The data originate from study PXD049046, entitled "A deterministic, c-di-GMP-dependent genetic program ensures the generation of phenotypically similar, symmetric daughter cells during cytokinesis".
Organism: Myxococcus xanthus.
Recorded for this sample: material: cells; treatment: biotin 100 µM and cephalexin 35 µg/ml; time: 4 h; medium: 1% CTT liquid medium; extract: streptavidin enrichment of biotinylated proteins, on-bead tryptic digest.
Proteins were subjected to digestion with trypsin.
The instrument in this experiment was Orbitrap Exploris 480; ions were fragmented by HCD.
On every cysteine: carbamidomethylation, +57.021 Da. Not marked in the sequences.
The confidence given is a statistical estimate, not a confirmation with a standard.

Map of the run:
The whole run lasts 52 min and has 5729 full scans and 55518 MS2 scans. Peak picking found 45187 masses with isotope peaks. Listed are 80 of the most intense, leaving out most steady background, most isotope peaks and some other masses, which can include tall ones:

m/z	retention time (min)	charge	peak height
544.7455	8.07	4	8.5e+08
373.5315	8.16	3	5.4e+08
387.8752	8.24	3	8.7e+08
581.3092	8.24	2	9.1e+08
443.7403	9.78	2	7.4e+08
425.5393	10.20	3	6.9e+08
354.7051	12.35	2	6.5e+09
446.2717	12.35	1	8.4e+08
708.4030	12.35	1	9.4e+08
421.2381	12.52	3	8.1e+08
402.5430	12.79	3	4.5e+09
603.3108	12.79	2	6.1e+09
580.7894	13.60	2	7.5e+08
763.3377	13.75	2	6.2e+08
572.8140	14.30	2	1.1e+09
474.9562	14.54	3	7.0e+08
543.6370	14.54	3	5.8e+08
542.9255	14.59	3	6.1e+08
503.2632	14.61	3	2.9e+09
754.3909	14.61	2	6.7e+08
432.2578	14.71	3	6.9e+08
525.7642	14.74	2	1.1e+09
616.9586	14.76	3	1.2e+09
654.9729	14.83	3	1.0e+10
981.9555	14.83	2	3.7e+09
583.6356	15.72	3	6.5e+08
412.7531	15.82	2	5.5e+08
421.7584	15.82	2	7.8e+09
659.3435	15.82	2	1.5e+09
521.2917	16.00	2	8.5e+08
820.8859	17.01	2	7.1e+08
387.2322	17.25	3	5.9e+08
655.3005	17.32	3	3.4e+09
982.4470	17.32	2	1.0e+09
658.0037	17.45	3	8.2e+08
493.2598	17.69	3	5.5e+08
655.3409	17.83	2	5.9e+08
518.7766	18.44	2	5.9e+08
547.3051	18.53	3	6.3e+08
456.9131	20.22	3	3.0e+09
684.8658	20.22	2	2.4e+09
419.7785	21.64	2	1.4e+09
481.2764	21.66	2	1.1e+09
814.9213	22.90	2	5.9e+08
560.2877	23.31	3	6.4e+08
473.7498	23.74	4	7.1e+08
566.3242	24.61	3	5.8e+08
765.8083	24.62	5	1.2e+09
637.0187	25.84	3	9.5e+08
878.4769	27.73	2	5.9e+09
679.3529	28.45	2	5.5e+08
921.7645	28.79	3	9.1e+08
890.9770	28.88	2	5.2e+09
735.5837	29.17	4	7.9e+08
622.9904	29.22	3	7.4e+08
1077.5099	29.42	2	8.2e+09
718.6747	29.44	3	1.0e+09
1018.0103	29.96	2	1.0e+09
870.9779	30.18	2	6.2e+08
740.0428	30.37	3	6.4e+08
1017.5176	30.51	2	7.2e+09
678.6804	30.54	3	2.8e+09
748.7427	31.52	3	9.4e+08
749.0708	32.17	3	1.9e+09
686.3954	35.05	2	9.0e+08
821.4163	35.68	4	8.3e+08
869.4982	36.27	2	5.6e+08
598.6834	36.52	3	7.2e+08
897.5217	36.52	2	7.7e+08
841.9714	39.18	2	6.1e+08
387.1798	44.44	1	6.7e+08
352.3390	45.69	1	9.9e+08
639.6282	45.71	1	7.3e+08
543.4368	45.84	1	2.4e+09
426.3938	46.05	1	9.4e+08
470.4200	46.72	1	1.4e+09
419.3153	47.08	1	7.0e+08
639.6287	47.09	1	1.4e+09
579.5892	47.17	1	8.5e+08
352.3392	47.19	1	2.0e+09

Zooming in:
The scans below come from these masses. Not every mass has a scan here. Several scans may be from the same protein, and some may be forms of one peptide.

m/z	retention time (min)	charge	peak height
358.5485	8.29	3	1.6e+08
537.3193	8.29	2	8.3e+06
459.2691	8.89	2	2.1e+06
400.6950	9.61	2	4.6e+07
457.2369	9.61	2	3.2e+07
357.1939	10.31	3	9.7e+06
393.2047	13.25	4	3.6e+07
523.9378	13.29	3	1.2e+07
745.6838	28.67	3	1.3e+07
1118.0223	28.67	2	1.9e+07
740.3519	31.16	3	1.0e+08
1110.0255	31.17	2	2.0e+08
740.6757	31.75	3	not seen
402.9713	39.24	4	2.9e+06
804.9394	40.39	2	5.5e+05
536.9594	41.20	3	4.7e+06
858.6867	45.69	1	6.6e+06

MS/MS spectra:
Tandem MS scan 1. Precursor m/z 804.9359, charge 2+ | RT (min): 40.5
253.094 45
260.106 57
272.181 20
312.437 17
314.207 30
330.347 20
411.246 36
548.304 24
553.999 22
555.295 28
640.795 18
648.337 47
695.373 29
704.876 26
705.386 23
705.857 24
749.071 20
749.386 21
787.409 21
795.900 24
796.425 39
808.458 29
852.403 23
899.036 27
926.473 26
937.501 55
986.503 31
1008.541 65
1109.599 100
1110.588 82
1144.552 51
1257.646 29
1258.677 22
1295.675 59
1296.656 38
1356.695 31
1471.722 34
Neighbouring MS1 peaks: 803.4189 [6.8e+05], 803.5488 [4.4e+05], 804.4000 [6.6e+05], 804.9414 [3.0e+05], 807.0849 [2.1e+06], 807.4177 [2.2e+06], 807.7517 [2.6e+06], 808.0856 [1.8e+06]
Marked peaks: {"314.21": "b3", "411.25": "y3", "548.30": "y4", "555.30": "y9 2+", "648.34": "y10 2+", "695.37": "y5", "704.88": "y11 2+", "796.43": "p-NH3 2+", "808.46": "y6", "937.50": "y7", "1008.54": "y8", "1109.60": "y9", "1295.68": "y10"}
Peptide: SLLWTAELFHHVR
Estimated probability: 0.99

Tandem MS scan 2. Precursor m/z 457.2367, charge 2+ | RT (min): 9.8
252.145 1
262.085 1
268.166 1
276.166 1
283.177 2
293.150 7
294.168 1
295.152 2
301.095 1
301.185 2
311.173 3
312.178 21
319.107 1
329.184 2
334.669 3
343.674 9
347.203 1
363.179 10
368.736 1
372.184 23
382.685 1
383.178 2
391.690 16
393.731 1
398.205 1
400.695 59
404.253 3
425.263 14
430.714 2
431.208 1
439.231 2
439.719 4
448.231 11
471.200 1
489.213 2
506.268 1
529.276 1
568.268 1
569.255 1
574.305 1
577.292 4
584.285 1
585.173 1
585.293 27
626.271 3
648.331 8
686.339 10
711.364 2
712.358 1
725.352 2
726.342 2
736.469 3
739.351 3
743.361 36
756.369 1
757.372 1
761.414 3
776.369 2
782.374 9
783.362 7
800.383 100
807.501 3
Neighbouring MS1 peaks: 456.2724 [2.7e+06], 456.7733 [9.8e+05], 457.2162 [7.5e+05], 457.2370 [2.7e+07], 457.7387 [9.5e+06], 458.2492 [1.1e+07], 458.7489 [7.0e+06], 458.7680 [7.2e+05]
Marked peaks: {"262.09": "int. TC", "293.15": "y4 2+", "294.17": "y2-H2O", "295.15": "y2-NH3", "301.10": "int. GTC-H2O", "301.19": "a4", "311.17": "b4-H2O", "312.18": "y2", "319.11": "int. GTC", "329.18": "b4", "334.67": "y5-H2O 2+", "343.67": "y5 2+", "363.18": "y6-H2O 2+", "372.18": "y6 2+", "391.69": "y7-H2O 2+", "400.70": "y7 2+", "425.26": "y3", "448.23": "p-H2O 2+", "471.20": "b5-H2O", "489.21": "b5", "568.27": "y4-NH3", "584.29": "b6-H2O", "585.29": "y4", "686.34": "y5", "711.36": "a7", "725.35": "y6-H2O", "726.34": "y6-NH3", "739.35": "b7", "743.36": "y6", "782.37": "y7-H2O", "783.36": "y7-NH3", "800.38": "y7"}
Peptide: LGGTCLHR
Estimated probability: 0.99

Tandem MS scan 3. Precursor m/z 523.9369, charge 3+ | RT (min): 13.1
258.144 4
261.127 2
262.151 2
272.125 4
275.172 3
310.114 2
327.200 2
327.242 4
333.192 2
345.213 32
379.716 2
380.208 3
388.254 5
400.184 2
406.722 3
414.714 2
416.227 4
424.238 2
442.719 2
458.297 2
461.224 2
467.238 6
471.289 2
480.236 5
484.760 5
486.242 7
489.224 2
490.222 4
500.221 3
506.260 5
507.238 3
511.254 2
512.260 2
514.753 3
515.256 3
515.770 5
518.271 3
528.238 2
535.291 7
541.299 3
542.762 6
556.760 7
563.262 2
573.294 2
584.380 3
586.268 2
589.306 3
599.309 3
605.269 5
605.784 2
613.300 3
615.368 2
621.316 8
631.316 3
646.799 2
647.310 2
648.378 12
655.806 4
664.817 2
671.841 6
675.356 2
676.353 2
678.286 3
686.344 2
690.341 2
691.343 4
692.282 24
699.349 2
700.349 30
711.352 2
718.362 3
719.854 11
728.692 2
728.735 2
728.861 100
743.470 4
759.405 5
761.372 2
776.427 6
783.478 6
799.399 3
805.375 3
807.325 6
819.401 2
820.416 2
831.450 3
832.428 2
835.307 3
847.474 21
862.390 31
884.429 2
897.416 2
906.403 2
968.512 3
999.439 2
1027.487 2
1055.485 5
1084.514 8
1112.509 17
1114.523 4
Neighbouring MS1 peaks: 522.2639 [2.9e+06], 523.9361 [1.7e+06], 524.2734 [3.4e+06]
Compared with scan 2, the neutral mass is about 656.33 Da heavier. Moved by the same mass, divided by the ion's charge: scan 2's y2 to 968.51 (y8 here), y4 2+ to 621.32 (y10 2+ here), y5 2+ to 671.84 (y11 2+ here), y6 2+ to 700.35 (y12 2+ here), y7 2+ to 728.86 (y13 2+ here).
Marked peaks: {"327.20": "y3-H2O", "345.21": "y3", "416.23": "y7 2+", "458.30": "y4", "467.24": "y12 3+", "484.76": "y8 2+", "486.24": "y13 3+", "541.30": "y9 2+", "556.76": "b10 2+", "613.30": "b11 2+", "621.32": "y10 2+", "671.84": "y11 2+", "675.36": "y6", "691.34": "y12-H2O 2+", "700.35": "y12 2+", "719.85": "y13-H2O 2+", "728.86": "y13 2+", "831.45": "y7", "968.51": "y8", "1084.51": "a10", "1112.51": "b10"}
Peptide: LGGTCLHRGCIPTK
Estimated probability: 0.99
Likely co-fragmented peptide: AEAQLM[Oxidation]LQK/2 at m/z 524.28, with b3 272.13, y2 275.17, y3 388.25, b4 400.18, y4 535.29, y5 648.38, y7 847.47

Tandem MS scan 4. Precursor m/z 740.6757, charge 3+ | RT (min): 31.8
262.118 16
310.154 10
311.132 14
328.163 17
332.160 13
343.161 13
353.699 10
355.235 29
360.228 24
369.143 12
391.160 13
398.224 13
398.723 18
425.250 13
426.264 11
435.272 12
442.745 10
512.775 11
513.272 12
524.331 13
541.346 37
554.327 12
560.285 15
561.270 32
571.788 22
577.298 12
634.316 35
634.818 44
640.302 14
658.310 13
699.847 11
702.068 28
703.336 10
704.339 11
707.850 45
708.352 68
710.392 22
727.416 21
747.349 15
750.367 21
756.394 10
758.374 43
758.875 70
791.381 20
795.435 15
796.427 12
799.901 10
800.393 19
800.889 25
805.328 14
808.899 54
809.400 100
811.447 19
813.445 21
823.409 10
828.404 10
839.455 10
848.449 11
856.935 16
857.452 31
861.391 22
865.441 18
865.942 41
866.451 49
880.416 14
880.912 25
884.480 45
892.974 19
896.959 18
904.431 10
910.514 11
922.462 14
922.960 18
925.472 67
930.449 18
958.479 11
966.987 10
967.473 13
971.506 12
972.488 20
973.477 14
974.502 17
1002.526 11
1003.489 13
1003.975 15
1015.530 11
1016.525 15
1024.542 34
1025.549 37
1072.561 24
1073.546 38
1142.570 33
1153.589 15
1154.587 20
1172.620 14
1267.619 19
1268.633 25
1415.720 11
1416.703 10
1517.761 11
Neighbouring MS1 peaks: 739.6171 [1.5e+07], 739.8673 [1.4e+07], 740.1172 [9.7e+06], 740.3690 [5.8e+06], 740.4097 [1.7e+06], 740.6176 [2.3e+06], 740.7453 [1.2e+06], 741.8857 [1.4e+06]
Marked peaks: {"332.16": "y3-NH3", "369.14": "b4-H2O", "561.27": "y5", "571.79": "y10 2+", "699.85": "y13-NH3 2+", "708.35": "y13 2+", "747.35": "y6", "805.33": "b8", "861.39": "y7", "1142.57": "y10"}
Peptide: EAADFGVDVSSPAINWPN[Deamidated]AMK
Estimated probability: 0.55

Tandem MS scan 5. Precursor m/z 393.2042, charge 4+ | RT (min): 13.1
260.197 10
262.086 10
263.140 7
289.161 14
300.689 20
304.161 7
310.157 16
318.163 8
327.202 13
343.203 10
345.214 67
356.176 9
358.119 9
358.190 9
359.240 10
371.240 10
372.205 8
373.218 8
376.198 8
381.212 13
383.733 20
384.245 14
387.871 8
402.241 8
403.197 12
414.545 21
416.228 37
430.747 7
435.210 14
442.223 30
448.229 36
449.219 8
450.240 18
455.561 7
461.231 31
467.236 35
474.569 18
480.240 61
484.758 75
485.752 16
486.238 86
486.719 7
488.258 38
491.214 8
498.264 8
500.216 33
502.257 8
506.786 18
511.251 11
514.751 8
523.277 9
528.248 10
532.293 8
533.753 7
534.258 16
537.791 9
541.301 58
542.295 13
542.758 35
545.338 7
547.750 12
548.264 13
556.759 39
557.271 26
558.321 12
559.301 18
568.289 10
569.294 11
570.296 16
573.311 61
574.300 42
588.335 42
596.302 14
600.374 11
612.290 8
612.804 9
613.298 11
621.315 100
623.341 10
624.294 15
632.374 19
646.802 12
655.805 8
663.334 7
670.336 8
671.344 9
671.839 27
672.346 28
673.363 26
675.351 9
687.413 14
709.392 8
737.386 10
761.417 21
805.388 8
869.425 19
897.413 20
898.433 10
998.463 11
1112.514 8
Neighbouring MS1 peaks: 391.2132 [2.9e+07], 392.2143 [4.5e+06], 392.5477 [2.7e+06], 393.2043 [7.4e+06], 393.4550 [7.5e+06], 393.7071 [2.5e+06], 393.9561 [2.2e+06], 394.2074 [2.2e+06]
The same neutral mass as scan 3, in a different charge state and at about the same time. Recurring here: that scan's y6, y7 2+, y8 2+, y9 2+, y10 2+, y11 2+, y12 3+ and y13 3+.
Marked peaks: {"318.16": "b9 3+", "327.20": "y3-H2O", "345.21": "y3", "414.55": "y10 3+", "416.23": "y7 2+", "448.23": "b8 2+", "467.24": "y12 3+", "484.76": "y8 2+", "486.24": "y13 3+", "532.29": "y9-H2O 2+", "541.30": "y9 2+", "547.75": "b10-H2O 2+", "556.76": "b10 2+", "612.80": "y10-NH3 2+", "613.30": "b11 2+", "621.32": "y10 2+", "663.33": "y11-NH3 2+", "671.84": "y11 2+", "672.35": "y11 2+ isotope", "675.35": "y6", "1112.51": "b10"}
Peptide: LGGTCLHRGCIPTK
Estimated probability: 0.99

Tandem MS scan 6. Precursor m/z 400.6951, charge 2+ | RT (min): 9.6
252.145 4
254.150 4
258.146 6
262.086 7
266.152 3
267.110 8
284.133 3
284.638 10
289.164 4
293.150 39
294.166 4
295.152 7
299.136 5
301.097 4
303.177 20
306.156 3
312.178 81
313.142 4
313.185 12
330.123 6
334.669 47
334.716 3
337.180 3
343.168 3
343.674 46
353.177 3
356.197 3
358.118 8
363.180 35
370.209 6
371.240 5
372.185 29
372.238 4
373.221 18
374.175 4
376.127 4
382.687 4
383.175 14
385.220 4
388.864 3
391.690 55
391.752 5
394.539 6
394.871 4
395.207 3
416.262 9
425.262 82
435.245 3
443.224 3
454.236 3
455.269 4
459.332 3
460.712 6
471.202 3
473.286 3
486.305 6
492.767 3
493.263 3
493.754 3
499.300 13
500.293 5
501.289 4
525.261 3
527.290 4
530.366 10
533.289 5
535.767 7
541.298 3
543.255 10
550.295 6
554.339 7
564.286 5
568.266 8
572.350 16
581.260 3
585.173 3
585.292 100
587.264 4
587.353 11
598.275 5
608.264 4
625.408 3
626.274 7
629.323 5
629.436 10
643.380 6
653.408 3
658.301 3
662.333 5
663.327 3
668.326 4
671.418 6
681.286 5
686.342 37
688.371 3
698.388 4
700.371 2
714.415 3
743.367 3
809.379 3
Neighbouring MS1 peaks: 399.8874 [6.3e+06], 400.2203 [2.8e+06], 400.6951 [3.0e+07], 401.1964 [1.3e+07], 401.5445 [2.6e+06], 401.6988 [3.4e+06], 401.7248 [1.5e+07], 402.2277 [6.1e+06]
Compared with scan 2, this peptide measures about 113.08 Da lighter. The two peak together, so the shorter may have broken off the longer in the ion source. Shared peaks include that scan's y2, y3, y4, y4 2+, y5, y5 2+, y6 and y6 2+. Moved by the same mass: that scan's b5 to 376.13 (b4 here), b7 to 626.27 (b6 here).
Marked peaks: {"262.09": "int. TC", "284.64": "y4-NH3 2+", "293.15": "y4 2+", "294.17": "y2-H2O", "295.15": "y2-NH3", "312.18": "y2", "334.67": "y5-H2O 2+", "343.67": "y5 2+", "358.12": "b4-H2O", "363.18": "y6-H2O 2+", "372.19": "y6 2+", "376.13": "b4", "391.69": "p-H2O 2+", "425.26": "y3", "471.20": "b5-H2O", "568.27": "y4-NH3", "585.29": "y4", "598.28": "a6", "608.26": "b6-H2O", "626.27": "b6", "668.33": "y5-H2O", "686.34": "y5", "743.37": "y6"}
Peptide: GGTCLHR
Estimated probability: 0.99

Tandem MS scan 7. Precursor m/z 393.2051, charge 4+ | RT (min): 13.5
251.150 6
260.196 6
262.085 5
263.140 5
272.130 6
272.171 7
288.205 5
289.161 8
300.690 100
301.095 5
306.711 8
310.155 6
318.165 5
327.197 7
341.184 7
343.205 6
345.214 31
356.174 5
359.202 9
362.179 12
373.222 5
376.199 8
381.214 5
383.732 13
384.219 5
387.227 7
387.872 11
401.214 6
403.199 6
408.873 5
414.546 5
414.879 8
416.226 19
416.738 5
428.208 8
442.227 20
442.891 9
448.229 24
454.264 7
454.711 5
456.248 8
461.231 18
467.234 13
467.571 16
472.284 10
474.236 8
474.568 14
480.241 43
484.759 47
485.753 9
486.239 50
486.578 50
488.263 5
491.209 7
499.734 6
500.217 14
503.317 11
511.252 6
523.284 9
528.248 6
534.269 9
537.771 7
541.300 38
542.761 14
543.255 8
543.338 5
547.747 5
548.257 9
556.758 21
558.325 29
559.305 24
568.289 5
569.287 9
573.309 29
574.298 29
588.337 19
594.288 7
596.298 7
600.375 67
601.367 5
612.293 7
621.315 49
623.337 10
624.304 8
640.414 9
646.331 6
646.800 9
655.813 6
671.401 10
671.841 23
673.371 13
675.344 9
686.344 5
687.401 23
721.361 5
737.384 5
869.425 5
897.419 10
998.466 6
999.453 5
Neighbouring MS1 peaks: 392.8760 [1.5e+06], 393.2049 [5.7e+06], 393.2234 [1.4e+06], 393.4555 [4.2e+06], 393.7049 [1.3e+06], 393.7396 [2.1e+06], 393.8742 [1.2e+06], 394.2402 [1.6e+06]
The same neutral mass as scan 3, in a different charge state and at about the same time. Recurring here: that scan's y6, y7 2+, y8 2+, y9 2+, y10 2+, y11 2+, y12 3+ and y13 3+.
Marked peaks: {"318.17": "b9 3+", "327.20": "y3-H2O", "345.21": "y3", "414.55": "y10 3+", "416.23": "y7 2+", "448.23": "b8 2+", "467.23": "y12 3+", "467.57": "y12 3+ isotope", "484.76": "y8 2+", "486.24": "y13 3+", "486.58": "y13 3+ isotope", "541.30": "y9 2+", "547.75": "b10-H2O 2+", "556.76": "b10 2+", "621.32": "y10 2+", "671.84": "y11 2+", "675.34": "y6"}
Peptide: LGGTCLHRGCIPTK
Estimated probability: 0.99

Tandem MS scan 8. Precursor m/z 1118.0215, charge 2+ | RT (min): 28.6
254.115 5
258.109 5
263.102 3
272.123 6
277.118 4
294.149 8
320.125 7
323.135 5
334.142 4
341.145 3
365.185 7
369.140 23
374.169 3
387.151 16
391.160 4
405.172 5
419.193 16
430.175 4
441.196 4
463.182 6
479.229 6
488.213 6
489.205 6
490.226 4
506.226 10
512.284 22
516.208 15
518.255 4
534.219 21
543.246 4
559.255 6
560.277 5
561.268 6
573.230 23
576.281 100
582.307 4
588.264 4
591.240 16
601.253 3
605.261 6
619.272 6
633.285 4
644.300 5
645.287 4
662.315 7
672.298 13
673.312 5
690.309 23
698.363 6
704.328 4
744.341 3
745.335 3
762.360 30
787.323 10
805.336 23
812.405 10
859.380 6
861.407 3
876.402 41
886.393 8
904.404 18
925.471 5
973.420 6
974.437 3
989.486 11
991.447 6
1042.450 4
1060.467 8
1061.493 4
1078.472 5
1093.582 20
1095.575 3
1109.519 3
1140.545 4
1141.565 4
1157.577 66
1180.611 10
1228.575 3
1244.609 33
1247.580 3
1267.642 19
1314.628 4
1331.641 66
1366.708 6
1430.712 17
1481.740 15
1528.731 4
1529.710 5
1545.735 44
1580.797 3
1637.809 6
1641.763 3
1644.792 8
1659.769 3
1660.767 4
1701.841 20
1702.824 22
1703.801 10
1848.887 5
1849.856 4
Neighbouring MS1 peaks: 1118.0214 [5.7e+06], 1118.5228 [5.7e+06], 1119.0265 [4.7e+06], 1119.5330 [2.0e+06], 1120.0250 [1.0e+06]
Marked peaks: {"254.12": "b3-H2O", "258.11": "int. AAD", "263.10": "int. DF", "272.12": "b3", "277.12": "y2-NH3", "294.15": "y2", "320.13": "int. DFG", "334.14": "int. ADF", "365.19": "y3", "369.14": "b4-H2O", "387.15": "b4", "391.16": "int. ADFG", "419.19": "int. DFGV", "430.18": "int. PNAM[Oxidation]", "479.23": "y4", "506.23": "a5", "512.28": "y5-CH4SO", "516.21": "b5-H2O", "534.22": "b5", "559.26": "y5-NH3", "573.23": "b6-H2O", "576.28": "y5", "582.31": "int. PAINW", "591.24": "b6", "662.32": "a7", "672.30": "b7-H2O", "690.31": "b7", "698.36": "y6-CH4SO", "745.34": "y6-NH3", "762.36": "y6", "787.32": "b8-H2O", "805.34": "b8", "812.41": "y7-CH4SO", "859.38": "y7-NH3", "876.40": "y7", "886.39": "b9-H2O", "904.40": "b9", "973.42": "b10-H2O", "989.49": "y8", "1060.47": "b11-H2O", "1078.47": "b11", "1093.58": "y10-CH4SO", "1109.52": "p-NH3 2+", "1140.55": "y10-NH3", "1157.58": "y10", "1180.61": "y11-CH4SO", "1244.61": "y11", "1267.64": "y12-CH4SO", "1331.64": "y12", "1366.71": "y13-CH4SO", "1430.71": "y13", "1481.74": "y14-CH4SO", "1545.74": "y14", "1580.80": "y15-CH4SO", "1641.76": "b16-H2O", "1644.79": "y15", "1659.77": "b16", "1660.77": "b16 isotope", "1701.84": "y16", "1848.89": "y17"}
Peptide: EAADFGVDVSSPAINWPNAM[Oxidation]K
Estimated probability: 0.99

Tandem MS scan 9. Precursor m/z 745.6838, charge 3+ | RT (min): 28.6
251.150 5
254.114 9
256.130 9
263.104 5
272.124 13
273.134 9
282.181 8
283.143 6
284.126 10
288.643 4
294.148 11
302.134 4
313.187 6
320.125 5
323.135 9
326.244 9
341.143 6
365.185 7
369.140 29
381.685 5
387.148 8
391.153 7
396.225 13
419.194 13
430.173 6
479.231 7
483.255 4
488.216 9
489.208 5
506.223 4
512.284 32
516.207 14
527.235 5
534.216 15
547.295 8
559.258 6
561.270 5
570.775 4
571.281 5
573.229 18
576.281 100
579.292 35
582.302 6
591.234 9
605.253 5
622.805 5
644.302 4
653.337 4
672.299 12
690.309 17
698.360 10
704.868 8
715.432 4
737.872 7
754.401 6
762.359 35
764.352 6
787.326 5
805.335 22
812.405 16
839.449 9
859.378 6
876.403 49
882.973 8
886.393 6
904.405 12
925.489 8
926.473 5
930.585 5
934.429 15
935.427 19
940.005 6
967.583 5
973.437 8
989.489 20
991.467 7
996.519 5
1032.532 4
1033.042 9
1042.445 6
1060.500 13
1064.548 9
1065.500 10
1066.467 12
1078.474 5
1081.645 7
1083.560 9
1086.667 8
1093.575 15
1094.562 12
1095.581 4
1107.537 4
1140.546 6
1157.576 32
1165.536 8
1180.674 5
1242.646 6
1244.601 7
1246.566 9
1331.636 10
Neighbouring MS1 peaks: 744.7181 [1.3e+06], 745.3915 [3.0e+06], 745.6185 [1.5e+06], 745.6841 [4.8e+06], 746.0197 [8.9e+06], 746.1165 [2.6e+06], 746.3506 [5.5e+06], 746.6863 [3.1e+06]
The same neutral mass as scan 8, at another charge and at about the same time. Shared peaks include that scan's y4, y5, y6, y7, y8, y10, y11 and y12.
Marked peaks: {"254.11": "b3-H2O", "256.13": "int. SPA", "263.10": "int. DF", "272.12": "b3", "282.18": "int. PAI", "284.13": "int. DVS-H2O", "288.64": "y5 2+", "294.15": "y2", "302.13": "int. DVS", "320.13": "int. DFG", "365.19": "y3", "369.14": "b4-H2O", "381.69": "y6 2+", "387.15": "b4", "396.23": "int. PAIN", "419.19": "int. DFGV", "430.17": "int. PNAM[Oxidation]", "479.23": "y4", "506.22": "a5", "512.28": "y5-CH4SO", "516.21": "b5-H2O", "534.22": "b5", "547.30": "y10-CH4SO 2+", "559.26": "y5-NH3", "570.78": "y10-NH3 2+", "571.28": "y10-NH3 2+ isotope", "573.23": "b6-H2O", "576.28": "y5", "579.29": "y10 2+", "582.30": "int. PAINW", "591.23": "b6", "622.81": "y11 2+", "672.30": "b7-H2O", "690.31": "b7", "698.36": "y6-CH4SO", "762.36": "y6", "787.33": "b8-H2O", "805.34": "b8", "812.41": "y7-CH4SO", "859.38": "y7-NH3", "876.40": "y7", "886.39": "b9-H2O", "904.41": "b9", "925.49": "y8-CH4SO", "973.44": "b10-H2O", "989.49": "y8", "996.52": "y9-CH4SO", "1078.47": "b11", "1093.58": "y10-CH4SO", "1140.55": "y10-NH3", "1157.58": "y10", "1244.60": "y11", "1246.57": "b13", "1331.64": "y12"}
Peptide: EAADFGVDVSSPAINWPNAM[Oxidation]K
Estimated probability: 0.99

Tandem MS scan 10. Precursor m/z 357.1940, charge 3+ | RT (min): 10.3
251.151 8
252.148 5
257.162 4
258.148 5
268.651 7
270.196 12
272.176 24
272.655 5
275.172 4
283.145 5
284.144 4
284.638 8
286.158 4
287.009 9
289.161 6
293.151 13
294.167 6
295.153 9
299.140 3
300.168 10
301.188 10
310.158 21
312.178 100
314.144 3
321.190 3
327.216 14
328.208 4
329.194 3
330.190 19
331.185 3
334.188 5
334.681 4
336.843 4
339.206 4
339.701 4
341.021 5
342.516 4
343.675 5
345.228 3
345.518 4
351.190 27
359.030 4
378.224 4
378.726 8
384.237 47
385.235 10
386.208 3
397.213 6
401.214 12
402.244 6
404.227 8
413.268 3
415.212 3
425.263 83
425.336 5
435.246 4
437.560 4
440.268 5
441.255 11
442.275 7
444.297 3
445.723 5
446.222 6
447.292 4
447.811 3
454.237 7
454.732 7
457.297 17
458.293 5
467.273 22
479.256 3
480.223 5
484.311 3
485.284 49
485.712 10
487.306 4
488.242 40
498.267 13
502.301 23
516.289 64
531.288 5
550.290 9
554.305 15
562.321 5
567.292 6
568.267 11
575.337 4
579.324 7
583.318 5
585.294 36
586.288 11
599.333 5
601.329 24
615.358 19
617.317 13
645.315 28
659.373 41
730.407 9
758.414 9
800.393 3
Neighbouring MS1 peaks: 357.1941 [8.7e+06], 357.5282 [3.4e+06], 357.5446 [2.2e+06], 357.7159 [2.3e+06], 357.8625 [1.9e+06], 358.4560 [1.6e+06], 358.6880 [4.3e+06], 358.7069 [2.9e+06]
Compared with scan 2, the neutral mass is about 156.10 Da heavier. Shared peaks include that scan's y2, y3, y4, y4 2+, y5 2+ and y7. Shifted by that mass: scan 2's b4 to 485.28 (b5 here), b5 to 645.32 (b6 here).
Marked peaks: {"270.20": "b2", "284.64": "y4-NH3 2+", "293.15": "y4 2+", "294.17": "y2-H2O", "295.15": "y2-NH3", "312.18": "y2", "327.22": "b3", "343.68": "y5 2+", "351.19": "p-H2O 3+", "384.24": "b4", "425.26": "y3", "467.27": "b5-H2O", "485.28": "b5", "568.27": "y4-NH3", "585.29": "y4", "617.32": "a6", "645.32": "b6", "800.39": "y7"}
Peptide: RLGGTCLHR
Estimated probability: 0.99

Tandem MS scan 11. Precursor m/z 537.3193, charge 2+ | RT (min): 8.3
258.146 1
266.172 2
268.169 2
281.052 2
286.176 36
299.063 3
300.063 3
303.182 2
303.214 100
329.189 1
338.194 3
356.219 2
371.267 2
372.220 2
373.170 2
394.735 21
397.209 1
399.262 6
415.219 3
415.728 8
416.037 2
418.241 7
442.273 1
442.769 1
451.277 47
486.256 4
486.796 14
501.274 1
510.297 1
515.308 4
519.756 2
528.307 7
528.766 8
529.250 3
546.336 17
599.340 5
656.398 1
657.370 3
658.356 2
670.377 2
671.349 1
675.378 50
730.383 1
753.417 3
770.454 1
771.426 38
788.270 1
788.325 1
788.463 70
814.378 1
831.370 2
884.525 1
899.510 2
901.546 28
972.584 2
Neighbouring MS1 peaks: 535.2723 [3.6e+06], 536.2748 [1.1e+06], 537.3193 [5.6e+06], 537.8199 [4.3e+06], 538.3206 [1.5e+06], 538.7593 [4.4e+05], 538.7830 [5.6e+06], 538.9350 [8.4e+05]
Marked peaks: {"258.15": "int. EK", "268.17": "b3-H2O", "286.18": "b3", "303.21": "y2", "329.19": "y5-H2O 2+", "338.19": "y5 2+", "356.22": "int. IIE", "371.27": "a4", "373.17": "int. EKD", "394.74": "y6 2+", "399.26": "b4", "418.24": "y3", "442.27": "y7-H2O 2+", "442.77": "y7-NH3 2+", "451.28": "y7 2+", "486.26": "int. IEKD", "486.80": "y8 2+", "510.30": "b5-H2O", "528.31": "b5", "546.34": "y4", "656.40": "b6", "657.37": "y5-H2O", "658.36": "y5-NH3", "675.38": "y5", "753.42": "b7-H2O", "770.45": "y6-H2O", "771.43": "b7", "788.46": "y6", "884.53": "y7-NH3", "901.55": "y7", "972.58": "y8"}
Peptide: TAIIEKDKR
Estimated probability: 0.99

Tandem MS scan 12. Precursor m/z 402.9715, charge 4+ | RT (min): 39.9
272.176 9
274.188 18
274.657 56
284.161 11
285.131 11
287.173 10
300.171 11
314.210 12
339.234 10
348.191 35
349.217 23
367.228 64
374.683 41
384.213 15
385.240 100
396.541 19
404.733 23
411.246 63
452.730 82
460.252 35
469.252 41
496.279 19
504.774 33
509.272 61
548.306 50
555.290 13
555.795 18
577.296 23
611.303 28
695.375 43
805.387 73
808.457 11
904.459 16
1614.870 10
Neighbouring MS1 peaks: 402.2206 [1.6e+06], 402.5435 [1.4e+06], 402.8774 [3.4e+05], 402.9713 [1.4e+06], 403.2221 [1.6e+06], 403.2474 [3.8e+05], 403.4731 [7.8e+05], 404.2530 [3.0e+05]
Same neutral mass as scan 1, at another charge. The peaks in common include scan 1's b3, y3, y4, y5, y6 and y9 2+.
Marked peaks: {"274.19": "y2", "274.66": "y4 2+", "314.21": "b3", "348.19": "y5 2+", "404.73": "y6 2+", "411.25": "y3", "460.25": "y7-H2O 2+", "469.25": "y7 2+", "504.77": "y8 2+", "548.31": "y4", "555.29": "y9 2+", "695.38": "y5", "808.46": "y6"}
Peptide: SLLWTAELFHHVR
Estimated probability: 0.99
Likely co-fragmented peptide: STLVGHDTFTK/3 at m/z 402.54, with y4 496.28, y5 611.30, y7 805.39, y8 904.46

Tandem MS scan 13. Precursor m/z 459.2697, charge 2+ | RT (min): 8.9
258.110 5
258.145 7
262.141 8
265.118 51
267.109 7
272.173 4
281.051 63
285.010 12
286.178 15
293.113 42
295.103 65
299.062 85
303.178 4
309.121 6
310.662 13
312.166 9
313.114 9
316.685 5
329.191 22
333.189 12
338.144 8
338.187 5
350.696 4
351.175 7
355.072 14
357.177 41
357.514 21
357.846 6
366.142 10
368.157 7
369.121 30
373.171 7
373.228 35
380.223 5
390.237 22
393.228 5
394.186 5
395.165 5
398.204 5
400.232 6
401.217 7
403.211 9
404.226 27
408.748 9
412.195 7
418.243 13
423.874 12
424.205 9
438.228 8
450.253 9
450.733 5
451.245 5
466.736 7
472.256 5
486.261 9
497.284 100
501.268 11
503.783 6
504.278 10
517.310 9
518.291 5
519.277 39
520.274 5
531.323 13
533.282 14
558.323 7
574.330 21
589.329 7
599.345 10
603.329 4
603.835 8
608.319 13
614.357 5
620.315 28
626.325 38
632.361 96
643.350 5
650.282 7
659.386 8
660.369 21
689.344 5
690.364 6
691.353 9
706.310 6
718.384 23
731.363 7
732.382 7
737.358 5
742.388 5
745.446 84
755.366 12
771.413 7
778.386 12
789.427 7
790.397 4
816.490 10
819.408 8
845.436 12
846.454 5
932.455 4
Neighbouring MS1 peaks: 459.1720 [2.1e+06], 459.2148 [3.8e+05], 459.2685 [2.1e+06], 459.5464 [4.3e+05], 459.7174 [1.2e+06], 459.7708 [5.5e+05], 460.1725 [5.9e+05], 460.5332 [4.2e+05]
Compared with scan 11, the neutral mass is about 156.10 Da lighter. Shared peaks include that scan's b3 and b7. Shifted by that mass, divided by the ion's charge: that scan's y3 to 262.14 (y2 here), y4 to 390.24 (y3 here), y5 to 519.28 (y4 here), y6 to 632.36 (y5 here), y6 2+ to 316.69 (y5 2+ here).
Marked peaks: {"262.14": "y2", "286.18": "b3", "316.69": "y5 2+", "373.17": "int. EKD", "373.23": "y6 2+", "390.24": "y3", "400.23": "y7-NH3 2+", "408.75": "y7 2+", "486.26": "int. IEKD", "501.27": "y4-H2O", "519.28": "y4", "614.36": "y5-H2O", "632.36": "y5", "745.45": "y6", "771.41": "b7", "816.49": "y7"}
Peptide: TAIIEKDK
Estimated probability: 0.99
Likely co-fragmented peptide: EAGSGLATGR/2 at m/z 459.74, with b3 258.11, y3 333.19, y4 404.23, y5 517.31, y6 574.33, y8 718.38, y9 789.43

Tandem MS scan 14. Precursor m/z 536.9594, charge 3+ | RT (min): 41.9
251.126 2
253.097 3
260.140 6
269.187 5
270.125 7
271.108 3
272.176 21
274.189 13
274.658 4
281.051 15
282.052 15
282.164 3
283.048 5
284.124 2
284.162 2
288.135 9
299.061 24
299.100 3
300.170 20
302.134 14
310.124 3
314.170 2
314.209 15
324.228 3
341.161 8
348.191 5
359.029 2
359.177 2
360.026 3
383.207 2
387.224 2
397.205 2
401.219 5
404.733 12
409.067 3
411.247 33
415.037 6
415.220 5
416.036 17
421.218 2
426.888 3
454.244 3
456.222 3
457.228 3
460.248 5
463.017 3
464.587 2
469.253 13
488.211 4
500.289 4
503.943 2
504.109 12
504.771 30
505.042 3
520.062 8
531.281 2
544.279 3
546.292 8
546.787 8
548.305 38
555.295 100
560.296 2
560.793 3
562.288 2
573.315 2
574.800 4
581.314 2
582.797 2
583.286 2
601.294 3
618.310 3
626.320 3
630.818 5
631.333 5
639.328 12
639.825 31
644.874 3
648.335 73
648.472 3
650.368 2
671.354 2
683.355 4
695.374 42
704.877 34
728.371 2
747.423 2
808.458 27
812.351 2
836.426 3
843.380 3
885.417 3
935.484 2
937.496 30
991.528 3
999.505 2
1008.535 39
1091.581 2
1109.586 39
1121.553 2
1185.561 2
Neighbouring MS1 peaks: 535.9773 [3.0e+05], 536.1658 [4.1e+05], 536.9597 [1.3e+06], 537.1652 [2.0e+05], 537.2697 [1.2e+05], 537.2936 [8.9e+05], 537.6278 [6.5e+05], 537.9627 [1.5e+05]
Same neutral mass as scan 12, at another charge, but 2 min later. Recurring here: that scan's y4 2+, y5, y5 2+, y6, y6 2+, y7 2+, y8 2+ and y9 2+.
Marked peaks: {"260.14": "int. WT-CO", "270.13": "int. WT-H2O", "272.18": "int. LW-CO", "274.19": "y2", "274.66": "y4 2+", "284.12": "int. TAE-H2O", "288.14": "int. WT", "300.17": "int. LW", "302.13": "int. TAE", "314.17": "int. AEL", "314.21": "b3", "348.19": "y5 2+", "383.21": "int. LWT-H2O", "401.22": "int. LWT", "404.73": "y6 2+", "411.25": "y3", "415.22": "int. TAEL", "460.25": "y7-H2O 2+", "469.25": "y7 2+", "488.21": "int. WTAE", "500.29": "b4", "504.77": "y8 2+", "531.28": "p-NH3 3+", "546.29": "y9-H2O 2+", "546.79": "y9-NH3 2+", "548.31": "y4", "555.30": "y9 2+", "639.33": "y10-H2O 2+", "639.83": "y10-NH3 2+", "648.34": "y10 2+", "695.37": "y5", "704.88": "y11 2+", "808.46": "y6", "937.50": "y7", "1008.54": "y8", "1091.58": "y9-H2O", "1109.59": "y9"}
Peptide: SLLWTAELFHHVR
Estimated probability: 0.99

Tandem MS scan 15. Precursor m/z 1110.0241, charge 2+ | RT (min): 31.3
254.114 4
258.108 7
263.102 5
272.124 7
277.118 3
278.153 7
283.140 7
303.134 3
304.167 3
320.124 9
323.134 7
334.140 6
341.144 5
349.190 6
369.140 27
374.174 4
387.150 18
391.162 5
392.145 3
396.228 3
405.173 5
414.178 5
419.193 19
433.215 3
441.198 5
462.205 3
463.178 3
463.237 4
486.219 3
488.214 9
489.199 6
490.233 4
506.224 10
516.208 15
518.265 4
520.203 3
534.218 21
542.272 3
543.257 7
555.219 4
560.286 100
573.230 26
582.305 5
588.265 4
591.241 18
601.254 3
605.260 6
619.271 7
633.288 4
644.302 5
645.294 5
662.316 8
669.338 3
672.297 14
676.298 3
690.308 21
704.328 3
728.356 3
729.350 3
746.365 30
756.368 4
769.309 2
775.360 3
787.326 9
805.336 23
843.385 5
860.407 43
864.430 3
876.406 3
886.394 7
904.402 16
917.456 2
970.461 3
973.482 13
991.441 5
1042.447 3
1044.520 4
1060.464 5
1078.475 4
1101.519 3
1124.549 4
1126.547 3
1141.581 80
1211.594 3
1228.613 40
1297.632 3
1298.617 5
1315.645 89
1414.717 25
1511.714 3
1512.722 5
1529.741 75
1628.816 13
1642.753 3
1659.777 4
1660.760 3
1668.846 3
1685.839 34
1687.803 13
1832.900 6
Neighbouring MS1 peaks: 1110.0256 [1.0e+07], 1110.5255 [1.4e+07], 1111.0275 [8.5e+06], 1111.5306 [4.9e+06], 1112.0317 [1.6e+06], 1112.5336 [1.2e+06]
Against scan 8, the neutral mass is about 15.99 Da lighter. The peaks in common include that scan's b4, b5, b6, b7, b8, b9, b11 and b16. Shifted by that mass: scan 8's y2 to 278.15, y3 to 349.19, y4 to 463.24, y5 to 560.29, y6 to 746.37.
Marked peaks: {"254.11": "b3-H2O", "258.11": "int. AAD", "263.10": "int. DF", "272.12": "b3", "278.15": "y2", "283.14": "int. PNA", "304.17": "int. FGV", "320.12": "int. DFG", "334.14": "int. ADF", "349.19": "y3", "369.14": "b4-H2O", "387.15": "b4", "391.16": "int. ADFG", "405.17": "int. AADF", "414.18": "int. PNAM", "419.19": "int. DFGV", "463.24": "y4", "506.22": "a5", "516.21": "b5-H2O", "534.22": "b5", "543.26": "y5-NH3", "560.29": "y5", "573.23": "b6-H2O", "582.31": "int. PAINW", "591.24": "b6", "662.32": "a7", "672.30": "b7-H2O", "690.31": "b7", "746.37": "y6", "756.37": "y14-H2O 2+", "787.33": "b8-H2O", "805.34": "b8", "843.39": "y7-NH3", "860.41": "y7", "876.41": "a9", "886.39": "b9-H2O", "904.40": "b9", "991.44": "b10", "1044.52": "y9", "1060.46": "b11-H2O", "1078.48": "b11", "1101.52": "p-NH3 2+", "1124.55": "y10-NH3", "1141.58": "y10", "1211.59": "y11-NH3", "1228.61": "y11", "1297.63": "y12-H2O", "1298.62": "y12-NH3", "1315.65": "y12", "1414.72": "y13", "1512.72": "y14-NH3", "1529.74": "y14", "1628.82": "y15", "1659.78": "b16", "1685.84": "y16", "1832.90": "y17"}
Peptide: EAADFGVDVSSPAINWPNAMK
Estimated probability: 0.99

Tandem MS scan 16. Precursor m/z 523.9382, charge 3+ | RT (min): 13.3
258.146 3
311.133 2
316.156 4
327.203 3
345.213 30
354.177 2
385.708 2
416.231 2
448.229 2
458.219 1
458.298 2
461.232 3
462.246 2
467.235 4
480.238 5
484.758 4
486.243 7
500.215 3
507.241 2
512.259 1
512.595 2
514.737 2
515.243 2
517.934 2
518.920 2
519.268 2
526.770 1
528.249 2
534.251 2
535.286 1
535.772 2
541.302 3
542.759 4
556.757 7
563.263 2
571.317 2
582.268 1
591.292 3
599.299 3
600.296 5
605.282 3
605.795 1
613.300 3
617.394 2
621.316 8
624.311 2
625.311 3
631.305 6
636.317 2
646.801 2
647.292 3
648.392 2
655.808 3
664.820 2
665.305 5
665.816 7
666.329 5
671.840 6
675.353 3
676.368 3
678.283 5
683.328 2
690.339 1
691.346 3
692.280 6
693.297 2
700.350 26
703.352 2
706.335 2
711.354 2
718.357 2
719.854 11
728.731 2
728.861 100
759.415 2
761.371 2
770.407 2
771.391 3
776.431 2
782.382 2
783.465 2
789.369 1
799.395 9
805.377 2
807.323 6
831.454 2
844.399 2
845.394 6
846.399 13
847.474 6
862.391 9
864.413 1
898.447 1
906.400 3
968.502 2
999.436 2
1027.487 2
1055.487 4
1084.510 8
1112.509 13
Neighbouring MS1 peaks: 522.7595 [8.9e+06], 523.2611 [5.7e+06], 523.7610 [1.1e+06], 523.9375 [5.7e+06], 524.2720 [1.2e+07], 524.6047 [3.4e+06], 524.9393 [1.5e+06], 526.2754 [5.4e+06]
The same neutral mass as scan 7, in a different charge state and at about the same time. The peaks in common include that scan's y6, y7 2+, y8 2+, y9 2+, y10 2+, y11 2+, y12 3+ and y13 3+.
Marked peaks: {"327.20": "y3-H2O", "345.21": "y3", "416.23": "y7 2+", "448.23": "b8 2+", "458.30": "y4", "467.24": "y12 3+", "484.76": "y8 2+", "486.24": "y13 3+", "517.93": "p-H2O 3+", "541.30": "y9 2+", "556.76": "b10 2+", "613.30": "b11 2+", "621.32": "y10 2+", "671.84": "y11 2+", "675.35": "y6", "691.35": "y12-H2O 2+", "700.35": "y12 2+", "703.35": "b13-H2O 2+", "719.85": "y13-H2O 2+", "728.86": "y13 2+", "831.45": "y7", "968.50": "y8", "1084.51": "a10", "1112.51": "b10"}
Peptide: LGGTCLHRGCIPTK
Estimated probability: 0.99

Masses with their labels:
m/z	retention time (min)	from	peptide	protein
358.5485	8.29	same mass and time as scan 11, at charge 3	TAIIEKDKR	lpdA
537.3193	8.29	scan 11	TAIIEKDKR	lpdA
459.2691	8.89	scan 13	TAIIEKDK	lpdA
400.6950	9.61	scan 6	GGTCLHR	lpdA
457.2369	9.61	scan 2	LGGTCLHR	lpdA
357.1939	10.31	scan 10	RLGGTCLHR	lpdA
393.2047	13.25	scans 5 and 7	LGGTCLHRGCIPTK	lpdA
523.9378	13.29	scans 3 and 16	LGGTCLHRGCIPTK	lpdA
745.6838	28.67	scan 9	EAADFGVDVSSPAINWPNAM[Oxidation]K	lpdA
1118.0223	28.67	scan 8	EAADFGVDVSSPAINWPNAM[Oxidation]K	lpdA
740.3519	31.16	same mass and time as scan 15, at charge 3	EAADFGVDVSSPAINWPNAMK	lpdA
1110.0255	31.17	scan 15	EAADFGVDVSSPAINWPNAMK	lpdA
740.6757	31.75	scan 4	EAADFGVDVSSPAINWPN[Deamidated]AMK (uncertain)	lpdA, if the peptide is right
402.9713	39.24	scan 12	SLLWTAELFHHVR	lpdA
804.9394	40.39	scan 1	SLLWTAELFHHVR	lpdA
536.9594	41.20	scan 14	SLLWTAELFHHVR	lpdA
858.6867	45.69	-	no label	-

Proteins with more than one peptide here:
- Scans 1, 2, 3, 5, 6, 7, 8, 9, 10, 11, 12, 13, 14, 15 and 16: 8 peptides of Dihydrolipoyl dehydrogenase (lpdA, Q1D4M9). These scans cover residues 30-86 of its 465 residues. Scan 4 may belong here too.